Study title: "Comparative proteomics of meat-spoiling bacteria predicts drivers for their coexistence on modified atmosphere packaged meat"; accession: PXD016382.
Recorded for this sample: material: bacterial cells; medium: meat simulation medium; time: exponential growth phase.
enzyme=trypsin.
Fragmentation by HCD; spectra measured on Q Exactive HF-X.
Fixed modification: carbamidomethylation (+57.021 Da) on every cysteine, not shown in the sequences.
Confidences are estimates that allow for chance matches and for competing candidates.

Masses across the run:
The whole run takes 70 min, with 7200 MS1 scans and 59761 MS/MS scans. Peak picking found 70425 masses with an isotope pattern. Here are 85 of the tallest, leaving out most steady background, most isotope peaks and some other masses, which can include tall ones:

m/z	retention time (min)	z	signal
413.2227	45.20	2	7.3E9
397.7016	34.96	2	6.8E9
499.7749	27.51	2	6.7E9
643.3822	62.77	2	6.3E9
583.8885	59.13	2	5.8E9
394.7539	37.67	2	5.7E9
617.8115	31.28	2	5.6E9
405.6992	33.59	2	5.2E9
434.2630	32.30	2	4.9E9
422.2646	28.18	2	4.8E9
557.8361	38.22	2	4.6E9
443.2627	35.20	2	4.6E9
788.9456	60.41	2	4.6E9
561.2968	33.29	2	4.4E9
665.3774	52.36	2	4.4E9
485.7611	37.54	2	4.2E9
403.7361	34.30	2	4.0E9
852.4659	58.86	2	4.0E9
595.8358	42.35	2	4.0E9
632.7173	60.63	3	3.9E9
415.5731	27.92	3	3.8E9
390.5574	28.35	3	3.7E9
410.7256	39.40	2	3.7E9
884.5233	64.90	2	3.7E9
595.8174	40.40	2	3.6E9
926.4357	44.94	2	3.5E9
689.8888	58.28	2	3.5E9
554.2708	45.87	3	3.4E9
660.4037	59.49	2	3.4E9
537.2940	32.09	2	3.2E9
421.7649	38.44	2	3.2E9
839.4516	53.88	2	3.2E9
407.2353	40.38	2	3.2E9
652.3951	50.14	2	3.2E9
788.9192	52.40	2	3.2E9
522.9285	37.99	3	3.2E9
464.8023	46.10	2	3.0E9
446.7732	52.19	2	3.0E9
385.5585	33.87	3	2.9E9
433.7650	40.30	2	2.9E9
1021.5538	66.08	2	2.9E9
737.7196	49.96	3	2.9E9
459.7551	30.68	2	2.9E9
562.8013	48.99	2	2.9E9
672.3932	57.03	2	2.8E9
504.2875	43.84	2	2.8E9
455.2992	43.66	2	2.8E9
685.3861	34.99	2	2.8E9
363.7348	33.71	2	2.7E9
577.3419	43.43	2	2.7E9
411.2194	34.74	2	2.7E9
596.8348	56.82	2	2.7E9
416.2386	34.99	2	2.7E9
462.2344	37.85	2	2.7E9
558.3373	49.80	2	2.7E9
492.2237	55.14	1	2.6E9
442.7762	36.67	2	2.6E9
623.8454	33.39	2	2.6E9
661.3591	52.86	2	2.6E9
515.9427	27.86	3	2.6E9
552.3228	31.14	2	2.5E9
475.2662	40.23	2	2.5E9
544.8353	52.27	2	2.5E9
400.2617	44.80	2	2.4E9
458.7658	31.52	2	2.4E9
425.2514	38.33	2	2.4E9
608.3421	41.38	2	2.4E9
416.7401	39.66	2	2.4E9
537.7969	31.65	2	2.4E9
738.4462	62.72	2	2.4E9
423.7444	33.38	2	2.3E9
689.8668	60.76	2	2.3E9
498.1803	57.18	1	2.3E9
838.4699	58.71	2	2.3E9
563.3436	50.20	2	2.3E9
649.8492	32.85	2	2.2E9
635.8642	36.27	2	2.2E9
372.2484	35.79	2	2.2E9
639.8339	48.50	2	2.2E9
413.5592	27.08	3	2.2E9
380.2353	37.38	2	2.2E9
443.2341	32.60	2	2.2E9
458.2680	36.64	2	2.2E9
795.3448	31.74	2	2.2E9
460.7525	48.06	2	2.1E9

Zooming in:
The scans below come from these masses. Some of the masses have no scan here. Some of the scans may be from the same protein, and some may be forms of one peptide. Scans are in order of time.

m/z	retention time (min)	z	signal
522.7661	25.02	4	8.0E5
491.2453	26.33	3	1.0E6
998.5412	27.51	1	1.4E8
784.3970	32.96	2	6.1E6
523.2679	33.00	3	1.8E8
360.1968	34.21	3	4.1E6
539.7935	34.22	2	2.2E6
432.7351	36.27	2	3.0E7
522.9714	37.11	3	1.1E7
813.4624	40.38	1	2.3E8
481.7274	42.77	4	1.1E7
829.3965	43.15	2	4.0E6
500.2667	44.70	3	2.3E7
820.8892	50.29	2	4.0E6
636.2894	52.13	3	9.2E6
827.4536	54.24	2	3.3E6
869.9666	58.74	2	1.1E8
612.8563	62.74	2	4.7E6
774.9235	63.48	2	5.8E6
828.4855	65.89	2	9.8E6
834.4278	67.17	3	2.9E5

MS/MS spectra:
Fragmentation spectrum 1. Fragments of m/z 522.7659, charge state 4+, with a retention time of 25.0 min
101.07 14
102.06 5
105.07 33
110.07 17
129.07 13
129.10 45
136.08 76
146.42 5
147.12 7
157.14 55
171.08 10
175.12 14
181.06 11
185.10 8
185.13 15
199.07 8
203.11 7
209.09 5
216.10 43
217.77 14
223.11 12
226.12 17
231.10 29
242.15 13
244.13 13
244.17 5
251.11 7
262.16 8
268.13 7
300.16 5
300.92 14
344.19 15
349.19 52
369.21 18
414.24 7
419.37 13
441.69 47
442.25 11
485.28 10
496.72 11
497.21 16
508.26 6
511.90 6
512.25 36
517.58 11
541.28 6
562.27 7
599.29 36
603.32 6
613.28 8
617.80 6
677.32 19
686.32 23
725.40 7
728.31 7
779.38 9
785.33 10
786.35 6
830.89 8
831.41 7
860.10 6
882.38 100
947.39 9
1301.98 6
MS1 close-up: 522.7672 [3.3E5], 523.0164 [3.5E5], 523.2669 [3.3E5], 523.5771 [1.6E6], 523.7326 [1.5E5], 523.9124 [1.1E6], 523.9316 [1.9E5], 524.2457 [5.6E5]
Sequence: AIDKPESEKTTTTSSYSSR
P(correct): 0.99
From: Putative RNA degradation protein (BTBSAS_60010, A0A1D2JZ21)
Peak assignments: 102.06 E immonium; 136.08 Y immonium; 157.14 a2; 175.12 y1; 185.13 b2; 262.16 y2; 300.16 b3; 349.19 y3; 512.25 y4; 541.28 b10-H2O++; 599.29 y5; 686.32 y6

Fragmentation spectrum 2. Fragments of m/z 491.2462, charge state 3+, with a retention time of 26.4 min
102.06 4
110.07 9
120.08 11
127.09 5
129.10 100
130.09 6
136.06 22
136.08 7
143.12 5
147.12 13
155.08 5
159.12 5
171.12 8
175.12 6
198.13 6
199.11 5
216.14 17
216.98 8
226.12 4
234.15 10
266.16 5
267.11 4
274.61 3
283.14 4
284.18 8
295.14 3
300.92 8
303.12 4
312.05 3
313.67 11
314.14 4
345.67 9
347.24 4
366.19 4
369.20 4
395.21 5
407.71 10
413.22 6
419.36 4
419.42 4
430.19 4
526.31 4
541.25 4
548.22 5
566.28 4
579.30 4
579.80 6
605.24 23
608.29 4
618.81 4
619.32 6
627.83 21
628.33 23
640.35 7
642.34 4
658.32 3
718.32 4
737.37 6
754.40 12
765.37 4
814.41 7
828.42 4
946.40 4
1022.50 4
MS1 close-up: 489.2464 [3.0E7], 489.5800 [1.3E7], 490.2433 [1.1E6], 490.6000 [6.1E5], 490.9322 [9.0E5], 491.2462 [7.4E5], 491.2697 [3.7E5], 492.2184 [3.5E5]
Sequence: DREM[+15.9949]GINNIEHK
P(correct): 0.99
From: DNA phosphorothioation-dependent restriction protein DptF (dptF, A0A1D2LKS2)
Peak assignments: 102.06 E immonium; 110.07 H immonium; 129.10 y1-H2O; 130.09 y1-NH3; 147.12 y1; 266.16 y2-H2O; 274.61 b4++; 284.18 y2; 303.12 b5++; 395.21 y3-H2O; 413.22 y3; 526.31 y4; 548.22 b4; 605.24 b5; 640.35 y5; 718.32 b6; 737.37 y6-NH3; 754.40 y6; 946.40 b8

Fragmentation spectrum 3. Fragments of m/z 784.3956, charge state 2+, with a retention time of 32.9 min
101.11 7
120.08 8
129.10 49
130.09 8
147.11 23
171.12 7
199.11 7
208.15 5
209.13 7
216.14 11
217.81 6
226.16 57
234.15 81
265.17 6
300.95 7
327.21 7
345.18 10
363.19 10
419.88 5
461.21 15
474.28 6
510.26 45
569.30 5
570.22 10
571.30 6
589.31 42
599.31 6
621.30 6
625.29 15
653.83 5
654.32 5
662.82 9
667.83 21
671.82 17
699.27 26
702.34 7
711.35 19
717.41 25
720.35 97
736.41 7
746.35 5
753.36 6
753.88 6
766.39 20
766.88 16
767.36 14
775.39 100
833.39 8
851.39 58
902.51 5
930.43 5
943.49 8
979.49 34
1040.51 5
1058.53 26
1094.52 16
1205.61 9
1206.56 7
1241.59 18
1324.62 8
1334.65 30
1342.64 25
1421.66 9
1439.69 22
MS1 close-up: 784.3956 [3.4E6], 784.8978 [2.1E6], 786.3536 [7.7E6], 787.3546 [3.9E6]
Sequence: KPTFDKPEDFESK
P(correct): 0.99
From: Putative RNA degradation protein (BTBSAS_60010, A0A1D2JZ21)
Peak assignments: 101.11 a1; 120.08 F immonium; 129.10 y1-H2O; 130.09 y1-NH3; 147.11 y1; 171.12 internal PT-CO; 199.11 internal PT; 208.15 b2-H2O; 209.13 b2-NH3; 216.14 y2-H2O; 226.16 b2; 234.15 y2; 327.21 b3; 345.18 y3-H2O; 363.19 y3; 474.28 b4; 510.26 y4; 571.30 b5-H2O; 589.31 b5; 621.30 y10++; 625.29 y5; 662.82 y11-H2O++; 667.83 b11++; 671.82 y11++; 702.34 b12-H2O++; 711.35 b12++; 717.41 b6; 720.35 y12++; 775.39 p-H2O++; 833.39 y7-H2O; 851.39 y7; 979.49 y8; 1058.53 b9; 1094.52 y9; 1205.61 b10; 1241.59 y10; 1324.62 y11-H2O; 1334.65 b11; 1342.64 y11; 1439.69 y12

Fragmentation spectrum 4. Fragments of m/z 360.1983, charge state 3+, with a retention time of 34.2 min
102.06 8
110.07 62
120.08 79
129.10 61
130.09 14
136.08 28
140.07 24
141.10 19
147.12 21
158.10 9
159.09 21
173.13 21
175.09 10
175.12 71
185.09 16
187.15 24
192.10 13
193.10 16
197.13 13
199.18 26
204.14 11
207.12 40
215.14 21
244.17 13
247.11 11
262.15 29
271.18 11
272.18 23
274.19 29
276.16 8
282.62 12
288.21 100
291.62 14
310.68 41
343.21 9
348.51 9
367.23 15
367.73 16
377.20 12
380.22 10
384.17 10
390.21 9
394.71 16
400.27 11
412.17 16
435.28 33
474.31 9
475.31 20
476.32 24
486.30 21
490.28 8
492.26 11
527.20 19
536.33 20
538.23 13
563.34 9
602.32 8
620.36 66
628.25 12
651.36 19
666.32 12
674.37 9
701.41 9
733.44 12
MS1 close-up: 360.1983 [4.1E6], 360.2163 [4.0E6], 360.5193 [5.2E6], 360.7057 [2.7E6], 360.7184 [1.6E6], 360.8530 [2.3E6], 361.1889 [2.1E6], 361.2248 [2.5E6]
Sequence: LWLKDEM[+15.9949]K
P(correct): 0.90
From: asparagine synthase (glutamine-hydrolyzing) (asnB, A0A1D2LRT6)
Peak assignments: 102.06 E immonium; 129.10 y1-H2O; 130.09 y1-NH3; 147.12 y1; 159.09 W immonium; 271.18 b4++; 272.18 a2; 390.21 y6++; 538.23 y4; 602.32 y5-CH4SO; 666.32 y5

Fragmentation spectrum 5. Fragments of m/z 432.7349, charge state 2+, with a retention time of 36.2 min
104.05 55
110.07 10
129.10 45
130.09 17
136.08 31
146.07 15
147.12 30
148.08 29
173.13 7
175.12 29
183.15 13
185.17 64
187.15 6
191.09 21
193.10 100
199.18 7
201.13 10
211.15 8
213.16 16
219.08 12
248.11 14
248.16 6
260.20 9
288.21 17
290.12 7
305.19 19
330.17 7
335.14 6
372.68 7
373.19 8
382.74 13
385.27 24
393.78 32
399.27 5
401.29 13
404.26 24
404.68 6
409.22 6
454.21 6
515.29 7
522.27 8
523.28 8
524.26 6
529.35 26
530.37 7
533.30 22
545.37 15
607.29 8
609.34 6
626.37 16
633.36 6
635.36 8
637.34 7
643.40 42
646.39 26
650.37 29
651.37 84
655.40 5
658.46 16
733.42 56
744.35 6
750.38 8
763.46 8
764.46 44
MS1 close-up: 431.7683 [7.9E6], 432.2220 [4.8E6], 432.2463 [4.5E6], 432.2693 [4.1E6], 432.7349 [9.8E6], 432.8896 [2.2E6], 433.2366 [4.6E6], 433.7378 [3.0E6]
Sequence: MSIEVGTK
P(correct): 0.99
From: Putative RNA degradation protein (BTBSAS_60010, A0A1D2JZ21)
Peak assignments: 104.05 M immonium; 129.10 y1-H2O; 130.09 y1-NH3; 147.12 y1; 191.09 a2; 219.08 b2; 248.16 y2; 305.19 y3; 330.17 internal SIE; 404.26 y4; 515.29 y5-H2O; 533.30 y5; 646.39 y6; 733.42 y7

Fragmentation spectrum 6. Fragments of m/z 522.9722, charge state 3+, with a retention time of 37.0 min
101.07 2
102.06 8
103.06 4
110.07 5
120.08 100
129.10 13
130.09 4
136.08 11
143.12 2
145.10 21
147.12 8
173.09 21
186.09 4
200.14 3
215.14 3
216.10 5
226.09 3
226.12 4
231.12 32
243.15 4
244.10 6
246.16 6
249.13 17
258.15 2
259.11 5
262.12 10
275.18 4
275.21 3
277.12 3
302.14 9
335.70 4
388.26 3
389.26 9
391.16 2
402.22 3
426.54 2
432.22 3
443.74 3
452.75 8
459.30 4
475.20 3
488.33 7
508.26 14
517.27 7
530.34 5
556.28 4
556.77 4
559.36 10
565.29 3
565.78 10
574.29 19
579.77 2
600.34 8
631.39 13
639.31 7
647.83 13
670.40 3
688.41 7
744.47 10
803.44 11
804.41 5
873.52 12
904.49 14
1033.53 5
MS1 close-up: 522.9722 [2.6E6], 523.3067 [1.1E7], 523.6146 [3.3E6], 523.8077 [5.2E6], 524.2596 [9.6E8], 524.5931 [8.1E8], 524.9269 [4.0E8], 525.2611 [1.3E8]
Sequence: LGHTIIKPFQADAR
P(correct): 0.60
From: 16S rRNA (cytosine(967)-C(5))-methyltransferase (CNY62_11780, A0A1D2LEB1), if the peptide is right
Peak assignments: 110.07 H immonium; 120.08 F immonium; 143.12 a2; 246.16 y2; 432.22 y4; 804.41 y7

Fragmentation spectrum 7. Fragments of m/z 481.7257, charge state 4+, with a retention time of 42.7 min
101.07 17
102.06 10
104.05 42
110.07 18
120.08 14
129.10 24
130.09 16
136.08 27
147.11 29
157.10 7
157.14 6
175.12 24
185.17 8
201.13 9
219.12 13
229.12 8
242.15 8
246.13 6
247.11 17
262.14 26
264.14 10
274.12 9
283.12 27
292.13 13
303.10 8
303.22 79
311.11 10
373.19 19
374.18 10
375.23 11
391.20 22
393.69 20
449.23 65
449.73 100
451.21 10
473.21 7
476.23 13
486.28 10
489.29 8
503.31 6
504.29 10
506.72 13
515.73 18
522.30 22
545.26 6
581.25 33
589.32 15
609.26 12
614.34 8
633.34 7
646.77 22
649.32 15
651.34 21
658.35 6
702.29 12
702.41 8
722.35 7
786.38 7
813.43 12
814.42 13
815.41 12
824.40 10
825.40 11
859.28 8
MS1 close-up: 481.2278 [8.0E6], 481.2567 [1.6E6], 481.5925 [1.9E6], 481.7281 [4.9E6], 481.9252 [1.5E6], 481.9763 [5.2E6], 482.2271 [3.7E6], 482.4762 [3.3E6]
Sequence: QYVLQMMEDHCADKR
P(correct): 0.99
From: asparagine synthase (glutamine-hydrolyzing) (asnB, A0A1D2LRT6)
Peak assignments: 101.07 a1; 102.06 E immonium; 104.05 M immonium; 110.07 H immonium; 136.08 Y immonium; 175.12 y1; 242.15 internal LQ; 264.14 a2; 274.12 b2-H2O; 292.13 b2; 303.22 y2; 373.19 b3-H2O; 374.18 b3-NH3; 391.20 b3; 393.69 y6++; 451.21 y7++; 486.28 b4-H2O; 489.29 y4; 504.29 b4; 506.72 y8-H2O++; 515.73 y8++; 581.25 y9++; 614.34 b5-H2O; 646.77 y10++; 649.32 y5; 702.29 y11-NH3++; 786.38 y6

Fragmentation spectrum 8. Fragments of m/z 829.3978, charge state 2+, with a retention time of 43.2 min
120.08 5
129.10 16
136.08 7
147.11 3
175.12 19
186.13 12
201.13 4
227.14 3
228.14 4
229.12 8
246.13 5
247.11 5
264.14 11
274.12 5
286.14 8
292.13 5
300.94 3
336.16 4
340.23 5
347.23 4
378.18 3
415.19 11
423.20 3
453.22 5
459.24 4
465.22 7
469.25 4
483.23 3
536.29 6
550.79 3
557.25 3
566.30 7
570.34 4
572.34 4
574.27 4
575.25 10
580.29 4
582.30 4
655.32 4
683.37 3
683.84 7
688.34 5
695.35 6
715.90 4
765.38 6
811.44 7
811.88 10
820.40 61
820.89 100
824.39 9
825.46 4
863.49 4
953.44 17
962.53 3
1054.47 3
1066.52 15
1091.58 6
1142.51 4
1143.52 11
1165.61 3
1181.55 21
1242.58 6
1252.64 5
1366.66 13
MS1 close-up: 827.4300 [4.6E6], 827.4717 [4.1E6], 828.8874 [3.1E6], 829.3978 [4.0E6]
Sequence: QYGKDIEEELYDR
P(correct): 0.99
From: 16S rRNA (cytosine(967)-C(5))-methyltransferase (CNY62_11780, A0A1D2LEB1)
Peak assignments: 136.08 Y immonium; 175.12 y1; 186.13 internal GK; 201.13 internal DI-CO; 229.12 internal DI; 264.14 a2; 274.12 b2-H2O; 292.13 b2; 453.22 y3; 459.24 b4-H2O; 566.30 y4; 574.27 b5-H2O; 575.25 b5-NH3; 655.32 y10++; 683.84 y11++; 688.34 b6-NH3; 695.35 y5; 765.38 y12++; 820.40 p-H2O++; 820.89 p-NH3++; 824.39 y6; 953.44 y7; 1066.52 y8; 1181.55 y9; 1366.66 y11

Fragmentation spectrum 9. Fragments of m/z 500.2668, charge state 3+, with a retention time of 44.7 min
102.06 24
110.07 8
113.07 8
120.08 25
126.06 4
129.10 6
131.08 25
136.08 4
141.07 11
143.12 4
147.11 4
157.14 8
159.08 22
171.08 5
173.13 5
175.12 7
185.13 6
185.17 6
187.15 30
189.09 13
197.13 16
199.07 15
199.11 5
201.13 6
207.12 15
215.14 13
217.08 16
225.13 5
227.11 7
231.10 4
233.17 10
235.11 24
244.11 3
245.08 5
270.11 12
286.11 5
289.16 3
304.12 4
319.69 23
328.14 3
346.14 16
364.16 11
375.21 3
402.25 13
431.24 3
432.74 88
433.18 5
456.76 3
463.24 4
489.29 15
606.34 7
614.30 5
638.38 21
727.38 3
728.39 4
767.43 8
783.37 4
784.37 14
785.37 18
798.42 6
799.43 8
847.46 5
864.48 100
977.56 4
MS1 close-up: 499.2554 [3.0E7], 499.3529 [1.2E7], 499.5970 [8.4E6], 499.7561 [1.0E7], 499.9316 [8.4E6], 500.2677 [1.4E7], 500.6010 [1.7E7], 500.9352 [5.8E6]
Sequence: ASESFIPEHVLNR
P(correct): 0.99
From: asparagine synthase (glutamine-hydrolyzing) (asnB, A0A1D2LRT6)
Peak assignments: 102.06 E immonium; 110.07 H immonium; 120.08 F immonium; 131.08 a2; 141.07 b2-H2O; 159.08 b2; 175.12 y1; 189.09 internal SE-CO; 199.07 internal SE-H2O; 199.11 internal PE-CO; 207.12 internal SF-CO; 217.08 internal SE; 227.11 internal PE; 235.11 internal SF; 270.11 b3-H2O; 286.11 internal SES-H2O; 289.16 y2; 304.12 internal SES; 319.69 y5++; 346.14 internal ESF-H2O; 364.16 internal ESF; 375.21 y6-H2O++; 402.25 y3; 432.74 y7++; 463.24 internal PEHV; 489.29 y8++; 606.34 y10++; 638.38 y5; 767.43 y6; 847.46 y7-NH3; 864.48 y7; 977.56 y8

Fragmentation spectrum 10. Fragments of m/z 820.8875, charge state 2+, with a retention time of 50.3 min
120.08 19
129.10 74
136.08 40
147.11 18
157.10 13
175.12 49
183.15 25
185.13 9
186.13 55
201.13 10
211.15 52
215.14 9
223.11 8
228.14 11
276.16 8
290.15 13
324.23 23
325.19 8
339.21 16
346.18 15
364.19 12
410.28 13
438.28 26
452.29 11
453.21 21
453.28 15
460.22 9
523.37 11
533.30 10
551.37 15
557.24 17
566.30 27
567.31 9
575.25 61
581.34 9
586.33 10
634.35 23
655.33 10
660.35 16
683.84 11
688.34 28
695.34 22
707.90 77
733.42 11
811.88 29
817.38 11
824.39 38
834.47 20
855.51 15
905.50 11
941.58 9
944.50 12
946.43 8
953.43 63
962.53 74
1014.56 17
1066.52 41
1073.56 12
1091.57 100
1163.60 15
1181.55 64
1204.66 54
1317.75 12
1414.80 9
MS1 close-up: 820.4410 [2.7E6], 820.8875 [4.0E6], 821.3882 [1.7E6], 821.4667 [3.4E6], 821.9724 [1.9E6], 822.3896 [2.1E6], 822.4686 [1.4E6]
Compared with scan 8, this peptide measures about 17.02 Da lighter. Recurring here: that scan's y4, y5, y6, y7, y8, y9, y10++ and y11++.
Sequence: [-17.0265]-QYGKDIEEELYDR
P(correct): 0.99
From: 16S rRNA (cytosine(967)-C(5))-methyltransferase (CNY62_11780, A0A1D2LEB1)
Peak assignments: 136.08 Y immonium; 175.12 y1; 290.15 y2; 453.21 y3; 460.22 b4; 557.24 b5-H2O; 566.30 y4; 575.25 b5; 655.33 y10++; 660.35 a6; 683.84 y11++; 688.34 b6; 695.34 y5; 811.88 p-H2O++; 817.38 b7; 824.39 y6; 946.43 b8; 953.43 y7; 1066.52 y8; 1181.55 y9
Probable co-eluting peptide: VGAPLIEGATVTGTVEK (2+, m/z 821.47): 147.11 y1; 157.10 b2; 228.14 b3; 276.16 y2; 325.19 b4; 438.28 b5; 533.30 y5; 551.37 b6; 634.35 y6; 733.42 y7; 834.47 y8; 905.50 y9; 962.53 y10; 1091.57 y11; 1204.66 y12; 1317.75 y13; 1414.80 y14

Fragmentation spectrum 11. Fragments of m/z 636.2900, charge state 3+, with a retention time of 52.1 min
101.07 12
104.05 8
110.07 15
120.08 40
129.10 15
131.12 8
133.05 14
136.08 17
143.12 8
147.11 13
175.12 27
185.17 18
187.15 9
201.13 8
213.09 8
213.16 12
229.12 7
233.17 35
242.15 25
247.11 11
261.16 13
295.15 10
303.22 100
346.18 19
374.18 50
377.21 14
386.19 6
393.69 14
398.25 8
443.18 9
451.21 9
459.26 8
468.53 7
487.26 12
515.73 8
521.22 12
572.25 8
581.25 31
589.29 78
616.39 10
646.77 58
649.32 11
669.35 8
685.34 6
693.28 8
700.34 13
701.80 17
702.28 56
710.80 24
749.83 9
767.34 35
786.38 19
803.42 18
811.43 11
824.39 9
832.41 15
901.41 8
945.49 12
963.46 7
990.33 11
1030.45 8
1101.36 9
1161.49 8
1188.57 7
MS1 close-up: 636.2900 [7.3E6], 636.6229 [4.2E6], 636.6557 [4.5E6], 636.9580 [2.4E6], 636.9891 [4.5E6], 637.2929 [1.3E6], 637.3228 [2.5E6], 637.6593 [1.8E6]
Compared with scan 7, the neutral mass is about 17.03 Da lighter. Recurring here: that scan's y2, y5, y6, y6++, y7++, y8++, y9++ and y10++. Moved by the same mass: that scan's b3 to 374.18, b4 to 487.26.
Sequence: [-17.0265]-QYVLQMMEDHCADKR
P(correct): 0.99
From: asparagine synthase (glutamine-hydrolyzing) (asnB, A0A1D2LRT6)
Peak assignments: 101.07 Q immonium; 104.05 M immonium; 110.07 H immonium; 133.05 C(cam) immonium; 136.08 Y immonium; 175.12 y1; 185.17 internal VL-CO; 213.16 internal VL; 242.15 internal LQ; 247.11 a2; 303.22 y2; 346.18 a3; 374.18 b3; 393.69 y6++; 451.21 y7++; 487.26 b4; 515.73 y8++; 581.25 y9++; 646.77 y10++; 649.32 y5; 701.80 y11-H2O++; 702.28 y11-NH3++; 710.80 y11++; 767.34 y12++; 786.38 y6; 901.41 y7; 1030.45 y8; 1161.49 y9
Probable co-eluting peptide: LFTFHADICTLPDTEK (3+, m/z 636.66): 147.11 y1; 261.16 b2; 377.21 y3; 589.29 y5; 803.42 y7; 832.41 b7; 945.49 b8; 963.46 y8

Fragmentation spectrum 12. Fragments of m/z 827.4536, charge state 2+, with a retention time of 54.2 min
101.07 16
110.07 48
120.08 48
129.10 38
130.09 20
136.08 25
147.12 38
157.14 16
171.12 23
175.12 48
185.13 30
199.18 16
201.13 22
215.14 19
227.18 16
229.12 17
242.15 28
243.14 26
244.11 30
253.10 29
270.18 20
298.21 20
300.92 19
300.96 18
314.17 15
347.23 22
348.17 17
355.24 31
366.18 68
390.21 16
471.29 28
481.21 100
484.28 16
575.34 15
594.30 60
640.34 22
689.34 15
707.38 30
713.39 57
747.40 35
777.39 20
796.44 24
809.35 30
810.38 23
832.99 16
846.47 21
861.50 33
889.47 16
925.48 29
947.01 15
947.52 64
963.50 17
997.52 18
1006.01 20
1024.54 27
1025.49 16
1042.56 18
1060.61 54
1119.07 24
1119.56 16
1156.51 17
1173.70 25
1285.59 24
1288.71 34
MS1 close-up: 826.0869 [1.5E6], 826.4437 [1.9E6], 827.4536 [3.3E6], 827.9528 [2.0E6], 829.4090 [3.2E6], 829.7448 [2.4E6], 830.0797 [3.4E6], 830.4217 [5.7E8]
Sequence: DIHDILTVGDEVTVK
P(correct): 0.99
From: Putative RNA degradation protein (BTBSAS_60010, A0A1D2JZ21)
Peak assignments: 110.07 H immonium; 129.10 y1-H2O; 130.09 y1-NH3; 147.12 y1; 199.18 internal IL-CO; 201.13 a2; 215.14 internal LT; 227.18 internal IL; 229.12 b2; 253.10 internal HD; 347.23 y3; 348.17 b3-H2O; 366.18 b3; 481.21 b4; 575.34 y5; 594.30 b5; 707.38 b6; 713.39 y13++; 747.40 y7; 846.47 y8; 947.52 y9; 1060.61 y10; 1173.70 y11; 1288.71 y12

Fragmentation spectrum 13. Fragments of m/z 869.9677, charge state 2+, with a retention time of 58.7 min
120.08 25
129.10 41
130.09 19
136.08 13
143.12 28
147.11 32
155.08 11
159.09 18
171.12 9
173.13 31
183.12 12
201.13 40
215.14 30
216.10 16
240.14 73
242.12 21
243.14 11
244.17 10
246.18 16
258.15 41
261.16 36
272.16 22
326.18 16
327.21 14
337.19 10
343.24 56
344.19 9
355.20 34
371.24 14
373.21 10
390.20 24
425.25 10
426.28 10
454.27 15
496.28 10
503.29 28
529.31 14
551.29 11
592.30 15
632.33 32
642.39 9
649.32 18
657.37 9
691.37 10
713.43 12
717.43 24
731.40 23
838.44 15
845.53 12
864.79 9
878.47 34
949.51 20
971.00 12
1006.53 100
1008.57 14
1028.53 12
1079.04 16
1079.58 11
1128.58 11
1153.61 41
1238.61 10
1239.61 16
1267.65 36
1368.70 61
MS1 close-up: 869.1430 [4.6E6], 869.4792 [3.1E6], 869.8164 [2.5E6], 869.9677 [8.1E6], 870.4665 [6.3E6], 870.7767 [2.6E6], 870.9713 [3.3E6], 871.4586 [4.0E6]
Sequence: VTGITNFGAFVELEGGK
P(correct): 0.99
From: Putative RNA degradation protein (BTBSAS_60010, A0A1D2JZ21)
Peak assignments: 120.08 F immonium; 129.10 y1-H2O; 130.09 y1-NH3; 143.12 internal GI-CO; 147.11 y1; 171.12 internal GI; 173.13 a2; 183.12 b2-H2O; 201.13 b2; 215.14 internal IT; 216.10 internal TN; 240.14 b3-H2O; 243.14 internal EL; 258.15 b3; 261.16 y3; 272.16 internal TGI; 343.24 a4; 371.24 b4; 373.21 internal TGIT; 390.20 y4; 454.27 b5-H2O; 503.29 y5; 632.33 y6; 731.40 y7; 878.47 y8; 949.51 y9; 1006.53 y10; 1153.61 y11; 1267.65 y12; 1368.70 y13

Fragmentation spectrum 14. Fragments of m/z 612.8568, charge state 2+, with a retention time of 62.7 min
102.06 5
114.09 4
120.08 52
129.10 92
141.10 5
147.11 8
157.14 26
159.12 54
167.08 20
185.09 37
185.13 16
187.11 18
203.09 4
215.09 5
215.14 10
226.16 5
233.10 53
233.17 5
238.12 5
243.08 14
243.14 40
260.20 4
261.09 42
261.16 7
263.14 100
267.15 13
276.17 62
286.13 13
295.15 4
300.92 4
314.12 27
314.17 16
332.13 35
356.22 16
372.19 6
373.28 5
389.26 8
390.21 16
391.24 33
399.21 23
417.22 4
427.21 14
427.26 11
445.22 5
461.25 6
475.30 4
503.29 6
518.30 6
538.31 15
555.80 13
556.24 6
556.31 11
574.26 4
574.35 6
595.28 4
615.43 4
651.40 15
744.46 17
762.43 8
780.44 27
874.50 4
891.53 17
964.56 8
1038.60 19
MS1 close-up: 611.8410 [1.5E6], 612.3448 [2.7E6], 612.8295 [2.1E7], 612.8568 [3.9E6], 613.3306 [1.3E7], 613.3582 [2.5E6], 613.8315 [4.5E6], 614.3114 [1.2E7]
Sequence: SVFFEELLLK
P(correct): 0.99
From: DNA phosphorothioation-dependent restriction protein DptF (dptF, A0A1D2LKS2)
Peak assignments: 102.06 E immonium; 120.08 F immonium; 129.10 y1-H2O; 147.11 y1; 159.12 a2; 187.11 b2; 260.20 y2; 373.28 y3; 744.46 y6; 891.53 y7; 1038.60 y8

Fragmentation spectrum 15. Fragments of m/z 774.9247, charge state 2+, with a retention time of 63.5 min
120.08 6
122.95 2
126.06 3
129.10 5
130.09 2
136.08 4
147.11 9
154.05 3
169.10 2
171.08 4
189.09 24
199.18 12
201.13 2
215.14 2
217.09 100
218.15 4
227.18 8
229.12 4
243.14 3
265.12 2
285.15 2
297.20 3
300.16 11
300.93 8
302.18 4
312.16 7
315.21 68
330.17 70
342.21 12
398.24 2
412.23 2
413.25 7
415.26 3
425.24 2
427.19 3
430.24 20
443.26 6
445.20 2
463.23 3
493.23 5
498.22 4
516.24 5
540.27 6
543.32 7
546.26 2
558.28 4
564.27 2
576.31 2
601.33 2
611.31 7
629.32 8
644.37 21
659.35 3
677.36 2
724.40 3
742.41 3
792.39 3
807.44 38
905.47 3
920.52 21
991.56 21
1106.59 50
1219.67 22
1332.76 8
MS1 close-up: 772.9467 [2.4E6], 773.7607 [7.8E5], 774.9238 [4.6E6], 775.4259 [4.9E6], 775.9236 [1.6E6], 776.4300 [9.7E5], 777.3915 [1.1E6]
Sequence: SELLDALYTLDPAK
P(correct): 0.99
From: DNA phosphorothioation-dependent restriction protein DptF (dptF, A0A1D2LKS2)
Peak assignments: 129.10 y1-H2O; 130.09 y1-NH3; 136.08 Y immonium; 147.11 y1; 169.10 internal PA; 189.09 a2; 199.18 internal LL-CO; 201.13 y2-NH3; 215.14 internal TL; 217.09 b2; 218.15 y2; 227.18 internal LL; 229.12 internal LD; 243.14 internal EL; 265.12 internal YT; 297.20 y3-H2O; 300.16 internal LDA; 302.18 a3; 312.16 b3-H2O; 315.21 y3; 330.17 b3; 342.21 internal LLD; 412.23 y4-H2O; 413.25 internal LLDA; 415.26 a4; 425.24 b4-H2O; 430.24 y4; 443.26 b4; 463.23 internal DALY; 493.23 internal YTLD; 540.27 b5-H2O; 543.32 y5; 558.28 b5; 601.33 a6; 611.31 b6-H2O; 629.32 b6; 644.37 y6; 724.40 b7-H2O; 742.41 b7; 807.44 y7; 905.47 b8; 920.52 y8; 991.56 y9; 1106.59 y10; 1219.67 y11; 1332.76 y12

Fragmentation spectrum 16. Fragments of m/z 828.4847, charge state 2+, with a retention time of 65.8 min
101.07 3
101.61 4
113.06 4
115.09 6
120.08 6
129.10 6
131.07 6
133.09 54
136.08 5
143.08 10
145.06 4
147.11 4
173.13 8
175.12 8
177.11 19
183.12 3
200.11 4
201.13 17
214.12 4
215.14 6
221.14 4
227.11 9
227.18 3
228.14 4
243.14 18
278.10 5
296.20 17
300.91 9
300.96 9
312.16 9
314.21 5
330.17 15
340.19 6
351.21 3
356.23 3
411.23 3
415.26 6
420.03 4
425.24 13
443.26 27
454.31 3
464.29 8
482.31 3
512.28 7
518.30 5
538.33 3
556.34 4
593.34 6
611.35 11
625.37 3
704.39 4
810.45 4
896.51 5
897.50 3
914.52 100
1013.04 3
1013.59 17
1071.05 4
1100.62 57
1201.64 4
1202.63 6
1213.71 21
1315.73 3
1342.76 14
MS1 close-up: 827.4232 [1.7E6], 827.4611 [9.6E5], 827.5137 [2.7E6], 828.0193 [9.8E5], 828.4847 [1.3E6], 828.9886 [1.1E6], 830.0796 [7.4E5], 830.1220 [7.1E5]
Sequence: LSIEISVPLWLTER
P(correct): 0.99
From: 16S rRNA (cytosine(967)-C(5))-methyltransferase (CNY62_11780, A0A1D2LEB1)
Peak assignments: 173.13 a2; 175.12 y1; 183.12 b2-H2O; 201.13 b2; 215.14 internal LT; 243.14 internal IE; 296.20 b3-H2O; 312.16 internal SIE-H2O; 314.21 b3; 330.17 internal SIE; 356.23 internal IEI; 415.26 a4; 425.24 b4-H2O; 443.26 b4; 518.30 y4; 538.33 b5-H2O; 556.34 b5; 625.37 b6-H2O; 704.39 y5; 896.51 y7-H2O; 897.50 y7-NH3; 914.52 y7; 1013.59 y8; 1100.62 y9; 1213.71 y10; 1342.76 y11

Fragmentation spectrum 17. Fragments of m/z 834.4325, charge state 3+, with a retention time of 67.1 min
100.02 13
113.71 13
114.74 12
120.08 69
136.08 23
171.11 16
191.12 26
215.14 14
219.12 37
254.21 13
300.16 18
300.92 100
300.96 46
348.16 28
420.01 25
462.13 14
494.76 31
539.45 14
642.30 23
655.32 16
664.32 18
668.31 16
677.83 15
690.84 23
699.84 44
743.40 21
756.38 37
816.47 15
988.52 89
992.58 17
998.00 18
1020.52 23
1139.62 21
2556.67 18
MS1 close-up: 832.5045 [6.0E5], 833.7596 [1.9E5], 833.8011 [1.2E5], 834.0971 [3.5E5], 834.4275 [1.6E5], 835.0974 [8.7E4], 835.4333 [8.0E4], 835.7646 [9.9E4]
Sequence: no peptide assigned

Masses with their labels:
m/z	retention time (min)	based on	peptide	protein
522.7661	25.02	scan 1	AIDKPESEKTTTTSSYSSR	Putative RNA degradation protein (A0A1D2JZ21)
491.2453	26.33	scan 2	DREM[+15.9949]GINNIEHK	dptF
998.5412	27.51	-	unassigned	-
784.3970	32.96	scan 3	KPTFDKPEDFESK	Putative RNA degradation protein (A0A1D2JZ21)
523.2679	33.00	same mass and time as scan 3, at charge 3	KPTFDKPEDFESK	Putative RNA degradation protein (A0A1D2JZ21)
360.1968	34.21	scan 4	LWLKDEM[+15.9949]K	asnB
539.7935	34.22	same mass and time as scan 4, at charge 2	LWLKDEM[+15.9949]K	asnB
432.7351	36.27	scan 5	MSIEVGTK	Putative RNA degradation protein (A0A1D2JZ21)
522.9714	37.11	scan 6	LGHTIIKPFQADAR (uncertain)	16S rRNA (cytosine(967)-C(5))-methyltransferase (A0A1D2LEB1), if the peptide is right
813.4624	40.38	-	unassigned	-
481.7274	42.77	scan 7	QYVLQMMEDHCADKR	asnB
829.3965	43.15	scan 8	QYGKDIEEELYDR	16S rRNA (cytosine(967)-C(5))-methyltransferase (A0A1D2LEB1)
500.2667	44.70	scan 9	ASESFIPEHVLNR	asnB
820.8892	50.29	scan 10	[-17.0265]-QYGKDIEEELYDR	16S rRNA (cytosine(967)-C(5))-methyltransferase (A0A1D2LEB1)
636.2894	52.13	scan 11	[-17.0265]-QYVLQMMEDHCADKR	asnB
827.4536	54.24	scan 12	DIHDILTVGDEVTVK	Putative RNA degradation protein (A0A1D2JZ21)
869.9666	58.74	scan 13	VTGITNFGAFVELEGGK	Putative RNA degradation protein (A0A1D2JZ21)
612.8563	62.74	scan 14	SVFFEELLLK	dptF
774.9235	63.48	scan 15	SELLDALYTLDPAK	dptF
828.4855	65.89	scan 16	LSIEISVPLWLTER	16S rRNA (cytosine(967)-C(5))-methyltransferase (A0A1D2LEB1)
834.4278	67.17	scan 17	unassigned	-

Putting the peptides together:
- Scans 1, 3, 5, 12 and 13: 5 peptides of Putative RNA degradation protein (BTBSAS_60010, A0A1D2JZ21). These scans cover residues 1-8, 13-29, 45-59, 76-94 and 102-114 of its 145 residues.
- Scans 2, 14 and 15: 3 peptides of DNA phosphorothioation-dependent restriction protein DptF (dptF, A0A1D2LKS2). These scans cover residues 201-210, 227-238 and 304-317 of its 567 residues.
- Scans 4, 7, 9 and 11: 3 peptides of asparagine synthase (glutamine-hydrolyzing) (asnB, A0A1D2LRT6). These scans cover residues 530-542, 553-560 and 579-593 of its 633 residues.
- Scans 8, 10 and 16: 2 peptides of 16S rRNA (cytosine(967)-C(5))-methyltransferase (CNY62_11780, A0A1D2LEB1). These scans cover residues 146-159 and 315-327 of its 445 residues. Scan 6 may belong here too.